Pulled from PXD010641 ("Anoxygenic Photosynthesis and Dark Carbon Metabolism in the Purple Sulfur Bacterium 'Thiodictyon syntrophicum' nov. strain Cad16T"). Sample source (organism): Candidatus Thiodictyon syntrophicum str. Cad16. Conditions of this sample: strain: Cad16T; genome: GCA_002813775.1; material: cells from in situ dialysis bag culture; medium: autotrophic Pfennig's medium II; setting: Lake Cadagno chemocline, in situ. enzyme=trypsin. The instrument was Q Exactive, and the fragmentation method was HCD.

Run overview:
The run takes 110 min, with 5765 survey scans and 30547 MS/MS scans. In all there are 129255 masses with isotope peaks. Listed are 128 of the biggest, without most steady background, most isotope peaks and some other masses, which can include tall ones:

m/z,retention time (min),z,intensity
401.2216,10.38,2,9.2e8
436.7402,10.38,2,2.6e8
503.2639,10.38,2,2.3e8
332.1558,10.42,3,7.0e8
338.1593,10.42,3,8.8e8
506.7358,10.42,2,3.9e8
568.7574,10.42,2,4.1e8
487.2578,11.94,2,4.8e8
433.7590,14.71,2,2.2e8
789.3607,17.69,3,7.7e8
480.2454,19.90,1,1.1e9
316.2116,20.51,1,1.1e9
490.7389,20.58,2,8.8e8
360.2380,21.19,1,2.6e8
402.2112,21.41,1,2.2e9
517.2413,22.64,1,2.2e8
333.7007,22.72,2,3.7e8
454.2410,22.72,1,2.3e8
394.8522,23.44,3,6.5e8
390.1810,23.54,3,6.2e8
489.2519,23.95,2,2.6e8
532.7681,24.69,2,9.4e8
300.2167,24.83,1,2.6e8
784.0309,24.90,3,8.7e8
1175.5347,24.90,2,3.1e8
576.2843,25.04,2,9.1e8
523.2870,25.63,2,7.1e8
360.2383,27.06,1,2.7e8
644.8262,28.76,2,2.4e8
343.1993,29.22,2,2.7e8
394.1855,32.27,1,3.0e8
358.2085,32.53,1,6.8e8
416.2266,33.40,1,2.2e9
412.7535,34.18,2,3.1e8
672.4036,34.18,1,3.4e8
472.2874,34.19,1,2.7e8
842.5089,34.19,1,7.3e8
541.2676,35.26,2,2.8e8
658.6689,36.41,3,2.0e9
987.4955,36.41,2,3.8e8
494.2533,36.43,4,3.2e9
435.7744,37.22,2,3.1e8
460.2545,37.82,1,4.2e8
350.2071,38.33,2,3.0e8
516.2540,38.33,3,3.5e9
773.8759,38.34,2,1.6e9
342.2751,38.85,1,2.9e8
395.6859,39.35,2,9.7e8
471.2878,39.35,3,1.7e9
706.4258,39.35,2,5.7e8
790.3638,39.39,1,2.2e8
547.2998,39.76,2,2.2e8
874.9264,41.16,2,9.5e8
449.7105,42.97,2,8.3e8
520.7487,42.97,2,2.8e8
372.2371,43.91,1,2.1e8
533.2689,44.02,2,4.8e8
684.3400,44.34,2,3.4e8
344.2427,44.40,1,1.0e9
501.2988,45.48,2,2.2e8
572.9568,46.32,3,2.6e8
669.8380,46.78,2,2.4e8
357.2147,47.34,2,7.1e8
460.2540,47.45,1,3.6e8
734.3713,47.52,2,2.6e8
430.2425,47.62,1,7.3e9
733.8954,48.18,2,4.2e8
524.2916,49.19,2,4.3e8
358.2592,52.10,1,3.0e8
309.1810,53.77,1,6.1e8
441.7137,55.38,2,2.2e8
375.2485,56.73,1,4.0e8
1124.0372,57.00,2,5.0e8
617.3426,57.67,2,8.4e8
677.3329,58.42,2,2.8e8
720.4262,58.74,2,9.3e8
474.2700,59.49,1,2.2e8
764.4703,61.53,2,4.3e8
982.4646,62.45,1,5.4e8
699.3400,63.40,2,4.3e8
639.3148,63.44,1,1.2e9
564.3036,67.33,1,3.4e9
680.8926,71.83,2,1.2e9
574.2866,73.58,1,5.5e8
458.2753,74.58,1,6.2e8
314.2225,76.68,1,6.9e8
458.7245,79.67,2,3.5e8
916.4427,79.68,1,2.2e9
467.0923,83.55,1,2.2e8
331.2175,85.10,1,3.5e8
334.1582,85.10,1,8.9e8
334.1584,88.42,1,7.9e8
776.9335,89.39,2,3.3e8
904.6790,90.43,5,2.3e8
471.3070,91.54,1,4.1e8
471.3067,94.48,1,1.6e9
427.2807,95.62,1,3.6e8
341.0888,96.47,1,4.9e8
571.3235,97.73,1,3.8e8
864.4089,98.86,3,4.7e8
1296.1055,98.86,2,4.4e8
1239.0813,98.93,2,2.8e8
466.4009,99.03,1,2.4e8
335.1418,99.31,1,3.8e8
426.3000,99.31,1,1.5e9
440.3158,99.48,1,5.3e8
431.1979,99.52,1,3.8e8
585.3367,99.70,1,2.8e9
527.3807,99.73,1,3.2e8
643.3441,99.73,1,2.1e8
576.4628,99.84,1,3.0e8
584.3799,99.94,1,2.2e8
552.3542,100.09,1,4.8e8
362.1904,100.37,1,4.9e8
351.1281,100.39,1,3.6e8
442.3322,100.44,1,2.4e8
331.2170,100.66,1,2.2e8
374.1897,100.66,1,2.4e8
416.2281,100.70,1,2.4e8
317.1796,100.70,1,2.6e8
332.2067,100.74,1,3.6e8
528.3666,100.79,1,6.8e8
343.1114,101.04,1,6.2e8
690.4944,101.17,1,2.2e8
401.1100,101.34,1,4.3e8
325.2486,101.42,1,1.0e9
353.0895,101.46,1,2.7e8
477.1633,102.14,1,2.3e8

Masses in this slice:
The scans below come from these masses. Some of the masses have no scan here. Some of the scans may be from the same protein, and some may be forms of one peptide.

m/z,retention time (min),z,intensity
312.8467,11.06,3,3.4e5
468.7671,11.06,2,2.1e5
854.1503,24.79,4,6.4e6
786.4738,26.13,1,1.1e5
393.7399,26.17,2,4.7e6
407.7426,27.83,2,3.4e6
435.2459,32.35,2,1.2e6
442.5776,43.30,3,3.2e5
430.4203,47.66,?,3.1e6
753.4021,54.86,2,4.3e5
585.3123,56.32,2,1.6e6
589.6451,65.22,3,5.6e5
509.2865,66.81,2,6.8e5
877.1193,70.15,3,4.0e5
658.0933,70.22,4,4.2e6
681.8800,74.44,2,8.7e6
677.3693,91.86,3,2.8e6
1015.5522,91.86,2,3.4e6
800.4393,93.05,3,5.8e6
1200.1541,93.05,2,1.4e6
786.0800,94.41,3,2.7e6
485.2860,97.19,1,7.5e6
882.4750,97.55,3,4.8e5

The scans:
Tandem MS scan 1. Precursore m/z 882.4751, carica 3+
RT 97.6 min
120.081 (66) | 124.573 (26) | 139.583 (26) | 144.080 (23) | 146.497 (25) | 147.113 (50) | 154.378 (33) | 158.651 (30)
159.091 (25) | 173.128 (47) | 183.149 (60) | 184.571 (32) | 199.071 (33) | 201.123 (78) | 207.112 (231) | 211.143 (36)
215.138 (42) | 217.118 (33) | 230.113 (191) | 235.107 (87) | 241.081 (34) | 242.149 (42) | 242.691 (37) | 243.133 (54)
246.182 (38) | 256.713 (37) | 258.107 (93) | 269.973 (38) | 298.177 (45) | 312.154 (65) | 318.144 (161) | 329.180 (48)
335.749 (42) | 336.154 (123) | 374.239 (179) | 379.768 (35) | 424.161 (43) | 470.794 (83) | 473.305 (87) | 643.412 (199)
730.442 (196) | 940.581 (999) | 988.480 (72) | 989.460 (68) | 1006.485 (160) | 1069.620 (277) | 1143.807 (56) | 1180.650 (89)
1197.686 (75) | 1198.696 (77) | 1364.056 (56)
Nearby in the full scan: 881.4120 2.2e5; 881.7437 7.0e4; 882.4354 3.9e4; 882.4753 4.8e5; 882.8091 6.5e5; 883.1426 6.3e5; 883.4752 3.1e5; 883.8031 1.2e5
Annotated peaks: 147.113: y1+, 246.182: y2+, 374.239: y4+, 473.305: y5+, 643.412: y7+, 730.442: y8+, 940.581: y10+, 470.794: y10++, 1069.620: y11+, 1197.686: y12+, 235.107: b2+, 336.154: b3+, 1006.485: b9+, 1180.650: y12-NH3+, 318.144: b3-H2O+, 988.480: b9-H2O+, 989.460: b9-NH3+, 207.112: a2+, 173.128: internal SL-CO, 183.149: internal PL-CO, 201.123: internal SL, 211.143: internal PL, 215.138: internal TL, 230.113: internal QE-CO, 242.149: internal LQ, 243.133: internal EI, 258.107: internal QE, 298.177: internal PLS, 329.180: internal TLN, 120.081: immonium F, 1198.696: y12+ isotope
Best match: SFTLNSNEILESLQEPLSGIVGAVK (0.99)
From: Cell shape-determining protein MreB (mreB, A0A2K8UDE8, Candidatus Thiodictyon)

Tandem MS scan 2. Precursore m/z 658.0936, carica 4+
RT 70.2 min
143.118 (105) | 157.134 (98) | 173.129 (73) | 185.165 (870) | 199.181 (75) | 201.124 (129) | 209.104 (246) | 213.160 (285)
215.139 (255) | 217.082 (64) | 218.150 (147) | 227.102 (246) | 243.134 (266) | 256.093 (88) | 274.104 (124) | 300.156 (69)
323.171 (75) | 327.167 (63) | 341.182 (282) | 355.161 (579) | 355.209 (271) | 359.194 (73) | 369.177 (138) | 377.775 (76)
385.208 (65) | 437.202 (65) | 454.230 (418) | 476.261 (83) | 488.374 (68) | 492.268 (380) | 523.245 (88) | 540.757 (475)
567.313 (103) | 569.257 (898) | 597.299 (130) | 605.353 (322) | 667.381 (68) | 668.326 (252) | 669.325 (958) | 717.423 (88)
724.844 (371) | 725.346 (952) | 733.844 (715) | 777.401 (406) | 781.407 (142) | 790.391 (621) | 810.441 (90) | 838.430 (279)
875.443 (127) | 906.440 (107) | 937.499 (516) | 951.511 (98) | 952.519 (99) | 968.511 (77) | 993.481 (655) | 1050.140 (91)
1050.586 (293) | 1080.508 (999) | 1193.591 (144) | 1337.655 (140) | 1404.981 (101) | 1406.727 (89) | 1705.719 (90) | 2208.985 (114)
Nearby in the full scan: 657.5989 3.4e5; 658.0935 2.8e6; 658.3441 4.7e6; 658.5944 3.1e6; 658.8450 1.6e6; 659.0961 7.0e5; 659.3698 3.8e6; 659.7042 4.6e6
Annotated peaks: 218.150: y2+, 355.209: y3+, 492.268: y4+, 605.353: y5+, 777.401: y7+, 906.440: y8+, 993.481: y9+, 1080.508: y10+, 540.757: y10++, 1193.591: y11+, 597.299: y11++, 1337.655: y13+, 669.325: y13++, 733.844: y14++, 790.391: y15++, 875.443: y17++, 213.160: b2+, 567.313: b5+, 781.407: b7+, 937.499: b9+, 1050.586: b10+, 201.124: y2-NH3+, 724.844: y14-H2O++, 185.165: a2+, 209.104: internal HA, 215.139: internal LE-CO, 217.082: internal SE, 227.102: internal PE, 243.134: internal LE, 256.093: internal EGS-H2O, 274.104: internal EGS, 300.156: internal LEG, 355.161: internal PEQ, 385.208: internal DVGI, 454.230: internal PEQV, 569.257: internal PEQVD, 668.326: internal PEQVDV
Best match: VLPEQVDVGILEGSISSEGDLHHAK (0.99)
From: NADP oxidoreductase (THSYN_09520, A0A2K8U6E4, Candidatus Thiodictyon)

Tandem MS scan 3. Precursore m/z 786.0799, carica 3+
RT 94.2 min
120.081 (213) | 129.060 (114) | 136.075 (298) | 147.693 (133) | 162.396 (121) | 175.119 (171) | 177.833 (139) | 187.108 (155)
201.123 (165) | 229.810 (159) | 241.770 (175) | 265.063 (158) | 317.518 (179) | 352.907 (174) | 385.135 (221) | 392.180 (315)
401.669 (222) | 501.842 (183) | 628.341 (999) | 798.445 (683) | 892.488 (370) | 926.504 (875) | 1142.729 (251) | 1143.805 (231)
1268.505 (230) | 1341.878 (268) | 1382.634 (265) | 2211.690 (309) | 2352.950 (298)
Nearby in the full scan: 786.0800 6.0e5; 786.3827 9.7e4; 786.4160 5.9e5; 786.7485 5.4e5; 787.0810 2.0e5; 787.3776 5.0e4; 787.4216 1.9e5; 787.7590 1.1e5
Annotated peaks: 175.119: y1+, 628.341: y6+, 798.445: y8+, 926.504: y10+, 392.180: b3+, 201.123: a2+, 136.075: immonium Y
Best match: EVYLIEEPMAAAIGAGLPVGEAR (0.60)
From: Cell shape-determining protein MreB (mreB, A0A2K8UDE8, Candidatus Thiodictyon), if the peptide is right

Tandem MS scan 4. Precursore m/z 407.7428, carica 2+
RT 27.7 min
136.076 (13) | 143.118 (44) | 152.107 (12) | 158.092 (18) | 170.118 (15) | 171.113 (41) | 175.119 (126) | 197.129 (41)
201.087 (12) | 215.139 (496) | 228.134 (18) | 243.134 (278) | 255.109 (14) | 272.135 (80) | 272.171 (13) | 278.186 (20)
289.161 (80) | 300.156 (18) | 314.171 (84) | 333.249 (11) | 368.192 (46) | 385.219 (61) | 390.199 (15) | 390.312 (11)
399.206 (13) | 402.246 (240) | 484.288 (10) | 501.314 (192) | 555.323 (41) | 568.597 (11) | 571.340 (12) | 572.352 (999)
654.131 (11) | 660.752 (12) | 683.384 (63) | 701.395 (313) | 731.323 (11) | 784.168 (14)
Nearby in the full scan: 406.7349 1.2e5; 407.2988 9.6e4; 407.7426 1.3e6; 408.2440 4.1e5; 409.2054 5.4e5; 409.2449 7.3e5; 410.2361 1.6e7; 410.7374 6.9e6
Annotated peaks: 175.119: y1+, 289.161: y2+, 402.246: y3+, 501.314: y4+, 572.352: y5+, 701.395: y6+, 243.134: b2+, 314.171: b3+, 158.092: y1-NH3+, 272.135: y2-NH3+, 385.219: y3-NH3+, 484.288: y4-NH3+, 555.323: y5-NH3+, 683.384: y6-H2O+, 215.139: a2+, 143.118: internal AV-CO, 171.113: internal AV, 201.087: internal EA, 228.134: internal LN, 300.156: internal EAV
Best match: LEAVLNR (0.99)
From: NADP oxidoreductase (THSYN_09520, A0A2K8U6E4, Candidatus Thiodictyon)

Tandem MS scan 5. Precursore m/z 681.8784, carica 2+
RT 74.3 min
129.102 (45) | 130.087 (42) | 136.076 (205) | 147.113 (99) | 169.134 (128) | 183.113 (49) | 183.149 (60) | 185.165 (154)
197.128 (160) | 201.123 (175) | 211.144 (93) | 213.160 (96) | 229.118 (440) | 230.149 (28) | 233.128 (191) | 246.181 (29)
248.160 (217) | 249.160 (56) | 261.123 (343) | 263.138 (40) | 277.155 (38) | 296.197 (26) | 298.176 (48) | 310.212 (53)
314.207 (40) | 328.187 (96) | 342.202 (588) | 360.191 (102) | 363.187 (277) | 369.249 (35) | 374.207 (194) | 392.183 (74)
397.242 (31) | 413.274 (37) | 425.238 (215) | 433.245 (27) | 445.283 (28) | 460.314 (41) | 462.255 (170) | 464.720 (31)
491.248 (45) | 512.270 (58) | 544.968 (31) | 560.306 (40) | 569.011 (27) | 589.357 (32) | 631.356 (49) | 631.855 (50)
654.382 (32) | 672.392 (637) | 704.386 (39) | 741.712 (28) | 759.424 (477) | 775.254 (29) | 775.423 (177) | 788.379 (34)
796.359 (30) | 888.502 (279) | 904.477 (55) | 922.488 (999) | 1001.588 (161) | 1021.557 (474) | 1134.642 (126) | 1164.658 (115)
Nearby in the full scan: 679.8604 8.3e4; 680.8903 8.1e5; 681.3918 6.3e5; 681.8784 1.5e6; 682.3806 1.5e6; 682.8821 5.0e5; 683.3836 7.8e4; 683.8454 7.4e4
Annotated peaks: 147.113: y1+, 248.160: y2+, 363.187: y3+, 462.255: y4+, 672.392: y6+, 759.424: y7+, 922.488: y8+, 1021.557: y9+, 1134.642: y10+, 229.118: b2+, 342.202: b3+, 129.102: y1-H2O+, 130.087: y1-NH3+, 230.149: y2-H2O+, 654.382: y6-H2O+, 328.187: y6-NH3++, 904.477: y8-H2O+, 201.123: a2+, 314.207: a3+, 183.149: internal PL-CO, 185.165: internal IV-CO, 211.144: internal PL, 213.160: internal IV, 263.138: internal VY, 298.176: internal SPL, 310.212: internal PLV, 397.242: internal SPLV, 425.238: internal PLVD, 491.248: internal DIVY, 136.076: immonium Y
Best match: LDIVYSPLVDTK (0.99)
From: NADP oxidoreductase (THSYN_09520, A0A2K8U6E4, Candidatus Thiodictyon)
Another precursor seems to contribute: VPYLLADETIVK [z=2] - 197.128: b2+, 246.181: y2+, 360.191: b3+, 460.314: y4+, 589.357: y5+, 704.386: y6+, 775.423: y7+, 888.502: y8+, 1001.588: y9+, 1164.658: y10+

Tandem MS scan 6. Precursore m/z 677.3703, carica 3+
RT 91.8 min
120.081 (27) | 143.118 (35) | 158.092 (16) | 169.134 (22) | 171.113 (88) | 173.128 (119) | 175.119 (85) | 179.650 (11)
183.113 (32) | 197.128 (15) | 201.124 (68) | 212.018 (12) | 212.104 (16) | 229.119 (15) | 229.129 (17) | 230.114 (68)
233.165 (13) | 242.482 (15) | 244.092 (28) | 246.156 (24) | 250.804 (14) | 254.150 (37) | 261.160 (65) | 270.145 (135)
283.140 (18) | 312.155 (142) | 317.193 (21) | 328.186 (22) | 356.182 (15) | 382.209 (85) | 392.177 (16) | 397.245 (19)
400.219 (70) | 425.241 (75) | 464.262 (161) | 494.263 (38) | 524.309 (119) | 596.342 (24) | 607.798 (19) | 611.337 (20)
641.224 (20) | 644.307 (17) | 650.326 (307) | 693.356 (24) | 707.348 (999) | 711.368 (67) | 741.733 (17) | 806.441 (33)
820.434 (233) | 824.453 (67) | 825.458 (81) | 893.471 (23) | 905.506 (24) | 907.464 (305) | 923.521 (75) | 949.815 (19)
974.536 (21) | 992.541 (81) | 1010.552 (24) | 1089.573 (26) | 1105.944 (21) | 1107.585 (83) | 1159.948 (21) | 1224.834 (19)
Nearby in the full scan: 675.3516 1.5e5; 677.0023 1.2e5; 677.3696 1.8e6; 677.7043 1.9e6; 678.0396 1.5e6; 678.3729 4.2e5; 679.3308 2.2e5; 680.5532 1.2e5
Annotated peaks: 175.119: y1+, 246.156: y2+, 317.193: y3+, 464.262: y4+, 650.326: y6+, 707.348: y7+, 820.434: y8+, 907.464: y9+, 1107.585: y11+, 171.113: b2+, 400.219: b4+, 596.342: b6+, 711.368: b7+, 824.453: b8+, 923.521: b9+, 1010.552: b10+, 158.092: y1-NH3+, 229.129: y2-NH3+, 1089.573: y11-H2O+, 254.150: b3-H2O+, 382.209: b4-H2O+, 693.356: b7-H2O+, 806.441: b8-H2O+, 905.506: b9-H2O+, 992.541: b10-H2O+, 143.118: a2+, 169.134: internal PV-CO, 173.128: internal SL-CO, 183.113: internal SL-H2O, 197.128: internal PV, 201.124: internal SL, 212.104: internal TQ-H2O, 229.119: internal DL, 230.114: internal TQ, 244.092: internal GGE, 312.155: internal PVD, 328.186: internal VDL, 425.241: internal PVDL, 524.309: internal PVDLV, 611.337: internal PVDLVS, 120.081: immonium F
Best match: VATQPVDLVSLSLGGEFAAR (0.99)
From: Alpha/beta hydrolase (THSYN_32185, A0A2K8UK89, Candidatus Thiodictyon)

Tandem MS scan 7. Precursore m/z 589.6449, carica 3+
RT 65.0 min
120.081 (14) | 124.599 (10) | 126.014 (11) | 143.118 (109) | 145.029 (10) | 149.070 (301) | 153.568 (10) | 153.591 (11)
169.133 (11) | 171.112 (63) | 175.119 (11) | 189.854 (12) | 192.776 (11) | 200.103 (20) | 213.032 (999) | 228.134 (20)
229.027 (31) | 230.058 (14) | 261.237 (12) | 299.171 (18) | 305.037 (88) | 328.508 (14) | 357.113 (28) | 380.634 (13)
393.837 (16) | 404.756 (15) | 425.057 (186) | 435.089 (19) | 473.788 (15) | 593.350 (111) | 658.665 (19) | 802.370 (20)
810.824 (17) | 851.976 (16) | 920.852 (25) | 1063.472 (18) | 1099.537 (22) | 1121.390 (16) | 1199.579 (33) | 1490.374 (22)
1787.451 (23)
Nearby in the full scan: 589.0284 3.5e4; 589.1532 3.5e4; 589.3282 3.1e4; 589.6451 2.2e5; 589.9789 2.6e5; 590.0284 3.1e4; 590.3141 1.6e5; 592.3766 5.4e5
Annotated peaks: 175.119: y1+, 593.350: y5+, 1199.579: y10+, 171.112: b2+, 228.134: b3+, 299.171: b4+, 143.118: a2+, 120.081: immonium F
Best match: GIGAAVVTDQFDPAHLR (0.90)
From: 3-dehydroquinate synthase (aroB, A0A2K8U3B4, Candidatus Thiodictyon)

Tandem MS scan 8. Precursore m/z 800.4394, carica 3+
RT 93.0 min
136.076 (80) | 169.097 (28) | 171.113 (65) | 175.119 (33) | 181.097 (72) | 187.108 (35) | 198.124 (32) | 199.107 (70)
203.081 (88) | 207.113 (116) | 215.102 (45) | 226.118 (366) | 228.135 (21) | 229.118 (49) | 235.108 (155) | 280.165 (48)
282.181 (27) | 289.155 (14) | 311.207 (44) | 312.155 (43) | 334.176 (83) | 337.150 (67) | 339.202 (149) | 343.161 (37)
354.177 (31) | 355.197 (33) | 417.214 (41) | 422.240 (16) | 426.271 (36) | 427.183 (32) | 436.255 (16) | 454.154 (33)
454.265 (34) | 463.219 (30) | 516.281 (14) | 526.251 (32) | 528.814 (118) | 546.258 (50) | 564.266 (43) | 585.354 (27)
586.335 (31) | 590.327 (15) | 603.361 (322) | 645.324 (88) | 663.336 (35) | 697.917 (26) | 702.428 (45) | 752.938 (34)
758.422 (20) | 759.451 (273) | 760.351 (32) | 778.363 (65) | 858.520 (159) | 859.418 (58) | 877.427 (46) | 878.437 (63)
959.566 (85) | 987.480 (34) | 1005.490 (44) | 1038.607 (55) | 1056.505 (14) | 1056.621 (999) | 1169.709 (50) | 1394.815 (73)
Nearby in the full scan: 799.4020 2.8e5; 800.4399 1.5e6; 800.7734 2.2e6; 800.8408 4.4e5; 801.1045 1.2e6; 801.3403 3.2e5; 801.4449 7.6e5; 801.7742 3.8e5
Annotated peaks: 175.119: y1+, 603.361: y5+, 702.428: y6+, 759.451: y7+, 858.520: y8+, 959.566: y9+, 1056.621: y10+, 528.814: y10++, 1169.709: y11+, 585.354: y11++, 1394.815: y13+, 697.917: y13++, 235.108: b2+, 334.176: b3+, 463.219: b4+, 564.266: b5+, 663.336: b6+, 778.363: b7+, 877.427: b8+, 1005.490: b9+, 586.335: y5-NH3+, 1038.607: y10-H2O+, 752.938: y14-H2O++, 546.258: b5-H2O+, 645.324: b6-H2O+, 760.351: b7-H2O+, 859.418: b8-H2O+, 987.480: b9-H2O+, 207.113: a2+, 169.097: internal PA, 171.113: internal PT-CO, 181.097: internal PT-H2O, 187.108: internal VD-CO, 198.124: internal QP-CO, 199.107: internal PT, 215.102: internal VD, 226.118: internal QP, 228.135: internal VQ, 229.118: internal VE, 282.181: internal PAL, 339.202: internal PQI, 343.161: internal DVQ, 354.177: internal QPQ, 355.197: internal PTVG, 436.255: internal PQIP, 454.265: internal PTVGV, 136.076: immonium Y
Best match: AYVETVDVQPQIPTVGVPALFR (0.99)
From: NADP oxidoreductase (THSYN_09520, A0A2K8U6E4, Candidatus Thiodictyon)

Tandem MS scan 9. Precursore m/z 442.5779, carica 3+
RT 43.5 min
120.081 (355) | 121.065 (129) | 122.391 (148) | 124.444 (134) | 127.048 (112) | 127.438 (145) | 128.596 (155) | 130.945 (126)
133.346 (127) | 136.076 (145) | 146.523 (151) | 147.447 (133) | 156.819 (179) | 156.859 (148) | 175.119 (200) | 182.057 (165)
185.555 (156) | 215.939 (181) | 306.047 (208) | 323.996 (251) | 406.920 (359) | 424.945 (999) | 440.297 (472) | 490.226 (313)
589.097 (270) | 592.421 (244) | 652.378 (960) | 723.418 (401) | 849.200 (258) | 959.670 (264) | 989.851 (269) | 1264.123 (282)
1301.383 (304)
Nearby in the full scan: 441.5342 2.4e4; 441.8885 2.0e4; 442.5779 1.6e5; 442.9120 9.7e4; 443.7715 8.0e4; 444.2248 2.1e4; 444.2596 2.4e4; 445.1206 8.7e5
Annotated peaks: 175.119: y1+, 490.226: y4+, 440.297: b4+, 652.378: b6+, 723.418: b7+, 120.081: b2-NH3++
Best match: RVALPDALDAER (0.90)
From: Alpha/beta hydrolase (THSYN_32185, A0A2K8UK89, Candidatus Thiodictyon)

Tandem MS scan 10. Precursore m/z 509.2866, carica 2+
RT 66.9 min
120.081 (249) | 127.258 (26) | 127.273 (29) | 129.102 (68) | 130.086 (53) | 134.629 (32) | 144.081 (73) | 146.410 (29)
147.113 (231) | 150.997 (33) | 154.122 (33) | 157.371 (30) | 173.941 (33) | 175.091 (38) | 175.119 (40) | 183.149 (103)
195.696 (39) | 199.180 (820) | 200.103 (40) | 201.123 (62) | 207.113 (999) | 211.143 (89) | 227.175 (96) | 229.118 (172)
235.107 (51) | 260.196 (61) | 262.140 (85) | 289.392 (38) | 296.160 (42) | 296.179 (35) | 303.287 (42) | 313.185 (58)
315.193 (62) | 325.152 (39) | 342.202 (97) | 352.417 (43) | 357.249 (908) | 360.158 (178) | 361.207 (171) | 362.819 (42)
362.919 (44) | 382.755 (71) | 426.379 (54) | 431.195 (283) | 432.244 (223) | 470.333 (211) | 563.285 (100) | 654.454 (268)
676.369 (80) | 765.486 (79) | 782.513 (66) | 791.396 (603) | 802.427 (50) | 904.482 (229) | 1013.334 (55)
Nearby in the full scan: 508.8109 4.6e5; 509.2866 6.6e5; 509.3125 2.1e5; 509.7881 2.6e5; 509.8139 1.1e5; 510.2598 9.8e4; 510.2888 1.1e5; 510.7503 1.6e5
Annotated peaks: 147.113: y1+, 262.140: y2+, 361.207: y3+, 432.244: y4+, 563.285: y5+, 676.369: y6+, 791.396: y7+, 904.482: y8+, 227.175: b2+, 342.202: b3+, 129.102: y1-H2O+, 130.086: y1-NH3+, 199.180: a2+, 360.158: internal DLM, 431.195: internal DLMA
Best match: LLDLMAVDK (0.99)
From: 3-dehydroquinate synthase (aroB, A0A2K8U3B4, Candidatus Thiodictyon)
Another precursor seems to contribute: SFQAILPLK [z=2] - 235.107: b2+, 260.196: y2+, 357.249: y3+, 470.333: y4+, 654.454: y6+, 782.513: y7+

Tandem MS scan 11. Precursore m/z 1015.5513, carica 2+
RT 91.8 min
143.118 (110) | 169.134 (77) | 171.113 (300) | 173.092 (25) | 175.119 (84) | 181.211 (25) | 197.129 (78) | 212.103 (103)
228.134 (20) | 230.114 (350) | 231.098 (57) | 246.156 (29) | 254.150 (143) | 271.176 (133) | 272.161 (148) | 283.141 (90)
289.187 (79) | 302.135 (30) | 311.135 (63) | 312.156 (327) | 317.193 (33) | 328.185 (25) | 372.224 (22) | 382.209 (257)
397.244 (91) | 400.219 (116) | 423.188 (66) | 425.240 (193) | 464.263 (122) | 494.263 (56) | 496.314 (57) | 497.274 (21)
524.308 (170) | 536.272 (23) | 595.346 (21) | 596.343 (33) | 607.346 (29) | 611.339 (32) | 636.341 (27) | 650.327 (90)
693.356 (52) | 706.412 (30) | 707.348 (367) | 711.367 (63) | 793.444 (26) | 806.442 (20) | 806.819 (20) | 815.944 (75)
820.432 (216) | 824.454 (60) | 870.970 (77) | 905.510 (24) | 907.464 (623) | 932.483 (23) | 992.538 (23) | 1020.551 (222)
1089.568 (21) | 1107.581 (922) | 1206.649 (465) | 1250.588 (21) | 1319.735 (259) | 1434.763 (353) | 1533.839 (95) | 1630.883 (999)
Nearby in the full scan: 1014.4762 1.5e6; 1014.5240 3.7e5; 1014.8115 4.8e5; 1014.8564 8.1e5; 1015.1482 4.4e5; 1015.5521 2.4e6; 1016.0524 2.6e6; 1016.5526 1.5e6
The same neutral mass as scan 6, at another charge and at about the same time. Shared peaks include scan 6's y2+, y3+, y4+, y6+, y7+, y8+, y9+ and y11+.
Annotated peaks: 175.119: y1+, 246.156: y2+, 317.193: y3+, 464.263: y4+, 650.327: y6+, 707.348: y7+, 820.432: y8+, 907.464: y9+, 1020.551: y10+, 1107.581: y11+, 1206.649: y12+, 1319.735: y13+, 1434.763: y14+, 1533.839: y15+, 1630.883: y16+, 815.944: y16++, 171.113: b2+, 272.161: b3+, 400.219: b4+, 497.274: b5+, 596.343: b6+, 711.367: b7+, 824.454: b8+, 1089.568: y11-H2O+, 870.970: y17-H2O++, 254.150: b3-H2O+, 382.209: b4-H2O+, 693.356: b7-H2O+, 806.442: b8-H2O+, 905.510: b9-H2O+, 992.538: b10-H2O+, 143.118: a2+, 372.224: a4+, 169.134: internal PV-CO, 173.092: internal AT, 197.129: internal PV, 212.103: internal TQ-H2O, 228.134: internal LGG, 230.114: internal TQ, 312.156: internal PVD, 328.185: internal VDL, 425.240: internal PVDL, 524.308: internal PVDLV, 611.339: internal PVDLVS
Best match: VATQPVDLVSLSLGGEFAAR (0.99)
From: Alpha/beta hydrolase (THSYN_32185, A0A2K8UK89, Candidatus Thiodictyon)

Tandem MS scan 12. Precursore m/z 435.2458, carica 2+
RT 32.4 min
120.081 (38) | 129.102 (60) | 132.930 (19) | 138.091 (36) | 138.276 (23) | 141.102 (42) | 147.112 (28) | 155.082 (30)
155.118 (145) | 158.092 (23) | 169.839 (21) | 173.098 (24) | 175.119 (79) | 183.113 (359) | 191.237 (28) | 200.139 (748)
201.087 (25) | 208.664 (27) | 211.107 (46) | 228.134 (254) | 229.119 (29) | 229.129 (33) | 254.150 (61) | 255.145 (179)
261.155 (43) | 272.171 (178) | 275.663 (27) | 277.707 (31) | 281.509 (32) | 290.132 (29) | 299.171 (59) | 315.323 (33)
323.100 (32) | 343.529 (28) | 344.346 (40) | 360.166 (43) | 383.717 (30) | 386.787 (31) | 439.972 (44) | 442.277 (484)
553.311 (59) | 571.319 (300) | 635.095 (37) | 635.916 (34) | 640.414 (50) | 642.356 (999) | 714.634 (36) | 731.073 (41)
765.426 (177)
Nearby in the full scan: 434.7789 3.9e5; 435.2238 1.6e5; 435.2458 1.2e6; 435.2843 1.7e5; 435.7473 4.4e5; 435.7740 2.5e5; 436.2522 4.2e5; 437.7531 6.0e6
Annotated peaks: 175.119: y1+, 272.171: y2+, 442.277: y4+, 571.319: y5+, 642.356: y6+, 228.134: b2+, 299.171: b3+, 158.092: y1-NH3+, 255.145: y2-NH3+, 553.311: y5-H2O+, 211.107: b2-NH3+, 200.139: a2+, 201.087: internal AE
Best match: NLAEGIPR (0.99)
From: Cell shape-determining protein MreB (mreB, A0A2K8UDE8, Candidatus Thiodictyon)

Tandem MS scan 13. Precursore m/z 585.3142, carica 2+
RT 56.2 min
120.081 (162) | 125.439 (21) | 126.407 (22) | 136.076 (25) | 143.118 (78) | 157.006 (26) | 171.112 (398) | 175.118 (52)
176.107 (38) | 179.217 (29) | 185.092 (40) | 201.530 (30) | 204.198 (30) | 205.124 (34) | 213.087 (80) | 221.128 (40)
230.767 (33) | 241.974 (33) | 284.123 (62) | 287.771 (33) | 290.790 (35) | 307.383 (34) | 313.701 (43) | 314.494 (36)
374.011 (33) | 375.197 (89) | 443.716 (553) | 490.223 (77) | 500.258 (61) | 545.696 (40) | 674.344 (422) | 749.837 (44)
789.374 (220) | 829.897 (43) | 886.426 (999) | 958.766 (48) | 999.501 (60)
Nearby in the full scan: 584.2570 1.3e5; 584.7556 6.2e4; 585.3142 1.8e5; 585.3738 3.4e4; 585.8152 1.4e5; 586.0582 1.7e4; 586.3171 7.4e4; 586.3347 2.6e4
Annotated peaks: 175.118: y1+, 375.197: y3+, 490.223: y4+, 674.344: y6+, 789.374: y7+, 886.426: y8+, 443.716: y8++, 999.501: y9+, 500.258: y9++, 171.112: b2+, 143.118: a2+, 185.092: internal PD-CO, 213.087: internal PD, 284.123: internal PDA
Best match: VALPDALDAER (0.99)
From: Alpha/beta hydrolase (THSYN_32185, A0A2K8UK89, Candidatus Thiodictyon)

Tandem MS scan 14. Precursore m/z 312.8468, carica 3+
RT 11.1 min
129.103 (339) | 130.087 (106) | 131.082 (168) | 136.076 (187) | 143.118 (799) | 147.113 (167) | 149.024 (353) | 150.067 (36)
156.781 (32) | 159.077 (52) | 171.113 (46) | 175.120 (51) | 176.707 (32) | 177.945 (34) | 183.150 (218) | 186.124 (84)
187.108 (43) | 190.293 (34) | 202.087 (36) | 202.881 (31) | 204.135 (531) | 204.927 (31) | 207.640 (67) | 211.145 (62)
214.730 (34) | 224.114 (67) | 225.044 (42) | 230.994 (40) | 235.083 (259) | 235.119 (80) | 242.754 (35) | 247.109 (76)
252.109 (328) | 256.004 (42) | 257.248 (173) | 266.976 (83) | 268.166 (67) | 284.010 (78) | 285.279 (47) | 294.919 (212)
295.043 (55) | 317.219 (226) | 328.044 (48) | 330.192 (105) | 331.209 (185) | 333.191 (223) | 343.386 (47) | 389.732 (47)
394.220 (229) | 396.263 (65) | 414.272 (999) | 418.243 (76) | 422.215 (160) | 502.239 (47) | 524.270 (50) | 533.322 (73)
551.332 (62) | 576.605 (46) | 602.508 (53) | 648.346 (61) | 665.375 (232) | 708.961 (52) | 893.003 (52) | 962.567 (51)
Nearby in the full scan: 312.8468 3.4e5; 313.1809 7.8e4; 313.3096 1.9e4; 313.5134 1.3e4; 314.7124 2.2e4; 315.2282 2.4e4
Annotated peaks: 147.113: y1+, 204.135: y2+, 317.219: y3+, 414.272: y4+, 207.640: y4++, 551.332: y5+, 665.375: y6+, 333.191: y6++, 389.732: y7++, 418.243: y8++, 159.077: b2+, 129.103: y1-H2O+, 130.087: y1-NH3+, 186.124: y2-H2O+, 187.108: y2-NH3+, 396.263: y4-H2O+, 648.346: y6-NH3+, 131.082: a2+, 268.166: internal PLG, 422.215: internal GINH
Best match: TGINHPLGK (0.99)
From: 3-dehydroquinate synthase (aroB, A0A2K8U3B4, Candidatus Thiodictyon)

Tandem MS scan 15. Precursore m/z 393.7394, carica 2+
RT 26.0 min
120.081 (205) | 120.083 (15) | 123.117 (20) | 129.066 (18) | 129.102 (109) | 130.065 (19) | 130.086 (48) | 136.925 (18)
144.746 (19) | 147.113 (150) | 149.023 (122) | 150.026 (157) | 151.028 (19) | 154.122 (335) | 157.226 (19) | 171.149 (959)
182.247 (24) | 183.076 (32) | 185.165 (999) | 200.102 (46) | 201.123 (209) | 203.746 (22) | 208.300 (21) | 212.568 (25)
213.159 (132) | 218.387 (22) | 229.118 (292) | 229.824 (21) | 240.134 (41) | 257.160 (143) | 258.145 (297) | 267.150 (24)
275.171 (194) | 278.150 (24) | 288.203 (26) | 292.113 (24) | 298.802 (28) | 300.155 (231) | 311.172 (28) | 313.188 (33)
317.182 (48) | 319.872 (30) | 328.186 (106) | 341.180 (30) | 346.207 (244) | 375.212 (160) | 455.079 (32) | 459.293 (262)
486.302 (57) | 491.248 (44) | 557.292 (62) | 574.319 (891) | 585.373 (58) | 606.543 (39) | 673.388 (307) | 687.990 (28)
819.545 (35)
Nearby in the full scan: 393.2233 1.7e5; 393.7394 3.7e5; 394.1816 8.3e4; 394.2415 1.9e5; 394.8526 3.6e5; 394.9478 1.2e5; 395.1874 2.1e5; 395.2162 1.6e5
Annotated peaks: 147.113: y1+, 275.171: y2+, 346.207: y3+, 459.293: y4+, 574.319: y5+, 673.388: y6+, 213.159: b2+, 328.186: b3+, 129.102: y1-H2O+, 130.086: y1-NH3+, 257.160: y2-H2O+, 258.145: y2-NH3+, 557.292: y5-NH3+, 185.165: a2+, 200.102: internal AQ, 201.123: internal DL-CO, 229.118: internal DL, 300.155: internal DLA, 313.188: internal LAQ
Best match: LVDLAQK (0.99)
From: NADP oxidoreductase (THSYN_09520, A0A2K8U6E4, Candidatus Thiodictyon)

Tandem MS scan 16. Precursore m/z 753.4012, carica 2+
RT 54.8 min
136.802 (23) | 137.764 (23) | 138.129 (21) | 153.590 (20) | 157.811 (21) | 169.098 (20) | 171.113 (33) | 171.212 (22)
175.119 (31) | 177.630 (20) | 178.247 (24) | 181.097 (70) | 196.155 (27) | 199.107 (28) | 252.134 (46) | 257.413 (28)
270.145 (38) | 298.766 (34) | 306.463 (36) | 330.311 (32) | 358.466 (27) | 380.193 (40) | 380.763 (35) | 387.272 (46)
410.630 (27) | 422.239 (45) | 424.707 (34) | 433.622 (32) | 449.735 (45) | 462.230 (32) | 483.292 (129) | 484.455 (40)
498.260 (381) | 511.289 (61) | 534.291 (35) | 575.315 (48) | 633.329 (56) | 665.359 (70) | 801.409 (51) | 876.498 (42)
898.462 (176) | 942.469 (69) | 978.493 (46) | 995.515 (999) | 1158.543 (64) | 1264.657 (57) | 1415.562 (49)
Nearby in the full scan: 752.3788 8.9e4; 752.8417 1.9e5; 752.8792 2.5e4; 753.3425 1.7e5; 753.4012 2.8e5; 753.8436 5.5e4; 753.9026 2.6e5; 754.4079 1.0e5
Annotated peaks: 175.119: y1+, 462.230: y4+, 575.315: y5+, 801.409: y7+, 898.462: y8+, 449.735: y8++, 995.515: y9+, 498.260: y9++, 1264.657: y12+, 511.289: b6+, 978.493: y9-NH3+, 422.239: b5-H2O+, 483.292: a6+, 169.098: internal AP, 171.113: internal GL, 181.097: internal PT-H2O, 199.107: internal PT, 252.134: internal PTA-H2O, 270.145: internal PTA, 534.291: internal PPPEL
Best match: AGLPTAPPPELSAER (0.99)
From: 3-dehydroquinate synthase (aroB, A0A2K8U3B4, Candidatus Thiodictyon)

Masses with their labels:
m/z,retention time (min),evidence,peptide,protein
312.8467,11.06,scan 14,TGINHPLGK,aroB
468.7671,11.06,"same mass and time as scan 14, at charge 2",TGINHPLGK,aroB
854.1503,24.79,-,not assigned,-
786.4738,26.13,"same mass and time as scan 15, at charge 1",LVDLAQK,NADP oxidoreductase (A0A2K8U6E4)
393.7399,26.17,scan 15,LVDLAQK,NADP oxidoreductase (A0A2K8U6E4)
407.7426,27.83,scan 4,LEAVLNR,NADP oxidoreductase (A0A2K8U6E4)
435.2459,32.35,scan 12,NLAEGIPR,mreB
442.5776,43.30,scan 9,RVALPDALDAER,Alpha/beta hydrolase (A0A2K8UK89)
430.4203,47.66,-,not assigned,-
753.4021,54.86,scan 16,AGLPTAPPPELSAER,aroB
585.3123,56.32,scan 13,VALPDALDAER,Alpha/beta hydrolase (A0A2K8UK89)
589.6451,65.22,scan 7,GIGAAVVTDQFDPAHLR,aroB
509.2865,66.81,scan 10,LLDLMAVDK,aroB
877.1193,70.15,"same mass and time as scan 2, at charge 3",VLPEQVDVGILEGSISSEGDLHHAK,NADP oxidoreductase (A0A2K8U6E4)
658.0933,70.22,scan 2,VLPEQVDVGILEGSISSEGDLHHAK,NADP oxidoreductase (A0A2K8U6E4)
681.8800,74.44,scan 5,LDIVYSPLVDTK,NADP oxidoreductase (A0A2K8U6E4)
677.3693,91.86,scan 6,VATQPVDLVSLSLGGEFAAR,Alpha/beta hydrolase (A0A2K8UK89)
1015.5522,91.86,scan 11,VATQPVDLVSLSLGGEFAAR,Alpha/beta hydrolase (A0A2K8UK89)
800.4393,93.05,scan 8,AYVETVDVQPQIPTVGVPALFR,NADP oxidoreductase (A0A2K8U6E4)
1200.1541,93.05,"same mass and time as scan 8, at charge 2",AYVETVDVQPQIPTVGVPALFR,NADP oxidoreductase (A0A2K8U6E4)
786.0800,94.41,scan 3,EVYLIEEPMAAAIGAGLPVGEAR (uncertain),"mreB, if the peptide is right"
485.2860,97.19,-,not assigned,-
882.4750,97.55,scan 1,SFTLNSNEILESLQEPLSGIVGAVK,mreB

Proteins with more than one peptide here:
- Scans 1 and 12: 2 peptides of Cell shape-determining protein MreB (mreB, A0A2K8UDE8, Candidatus Thiodictyon). These scans cover residues 241-273 of its 348 residues. Scan 3 may belong here too.
- Scans 2, 4, 5, 8 and 15: 5 peptides of NADP oxidoreductase (THSYN_09520, A0A2K8U6E4, Candidatus Thiodictyon). These scans cover residues 30-73 and 103-131 of its 179 residues.
- Scans 6, 9, 11 and 13: 3 peptides of Alpha/beta hydrolase (THSYN_32185, A0A2K8UK89, Candidatus Thiodictyon). These scans cover residues 20-31 and 117-136 of its 308 residues.
- Scans 7, 10, 14 and 16: 4 peptides of 3-dehydroquinate synthase (aroB, A0A2K8U3B4, Candidatus Thiodictyon). These scans cover residues 142-150, 299-322 and 336-352 of its 357 residues.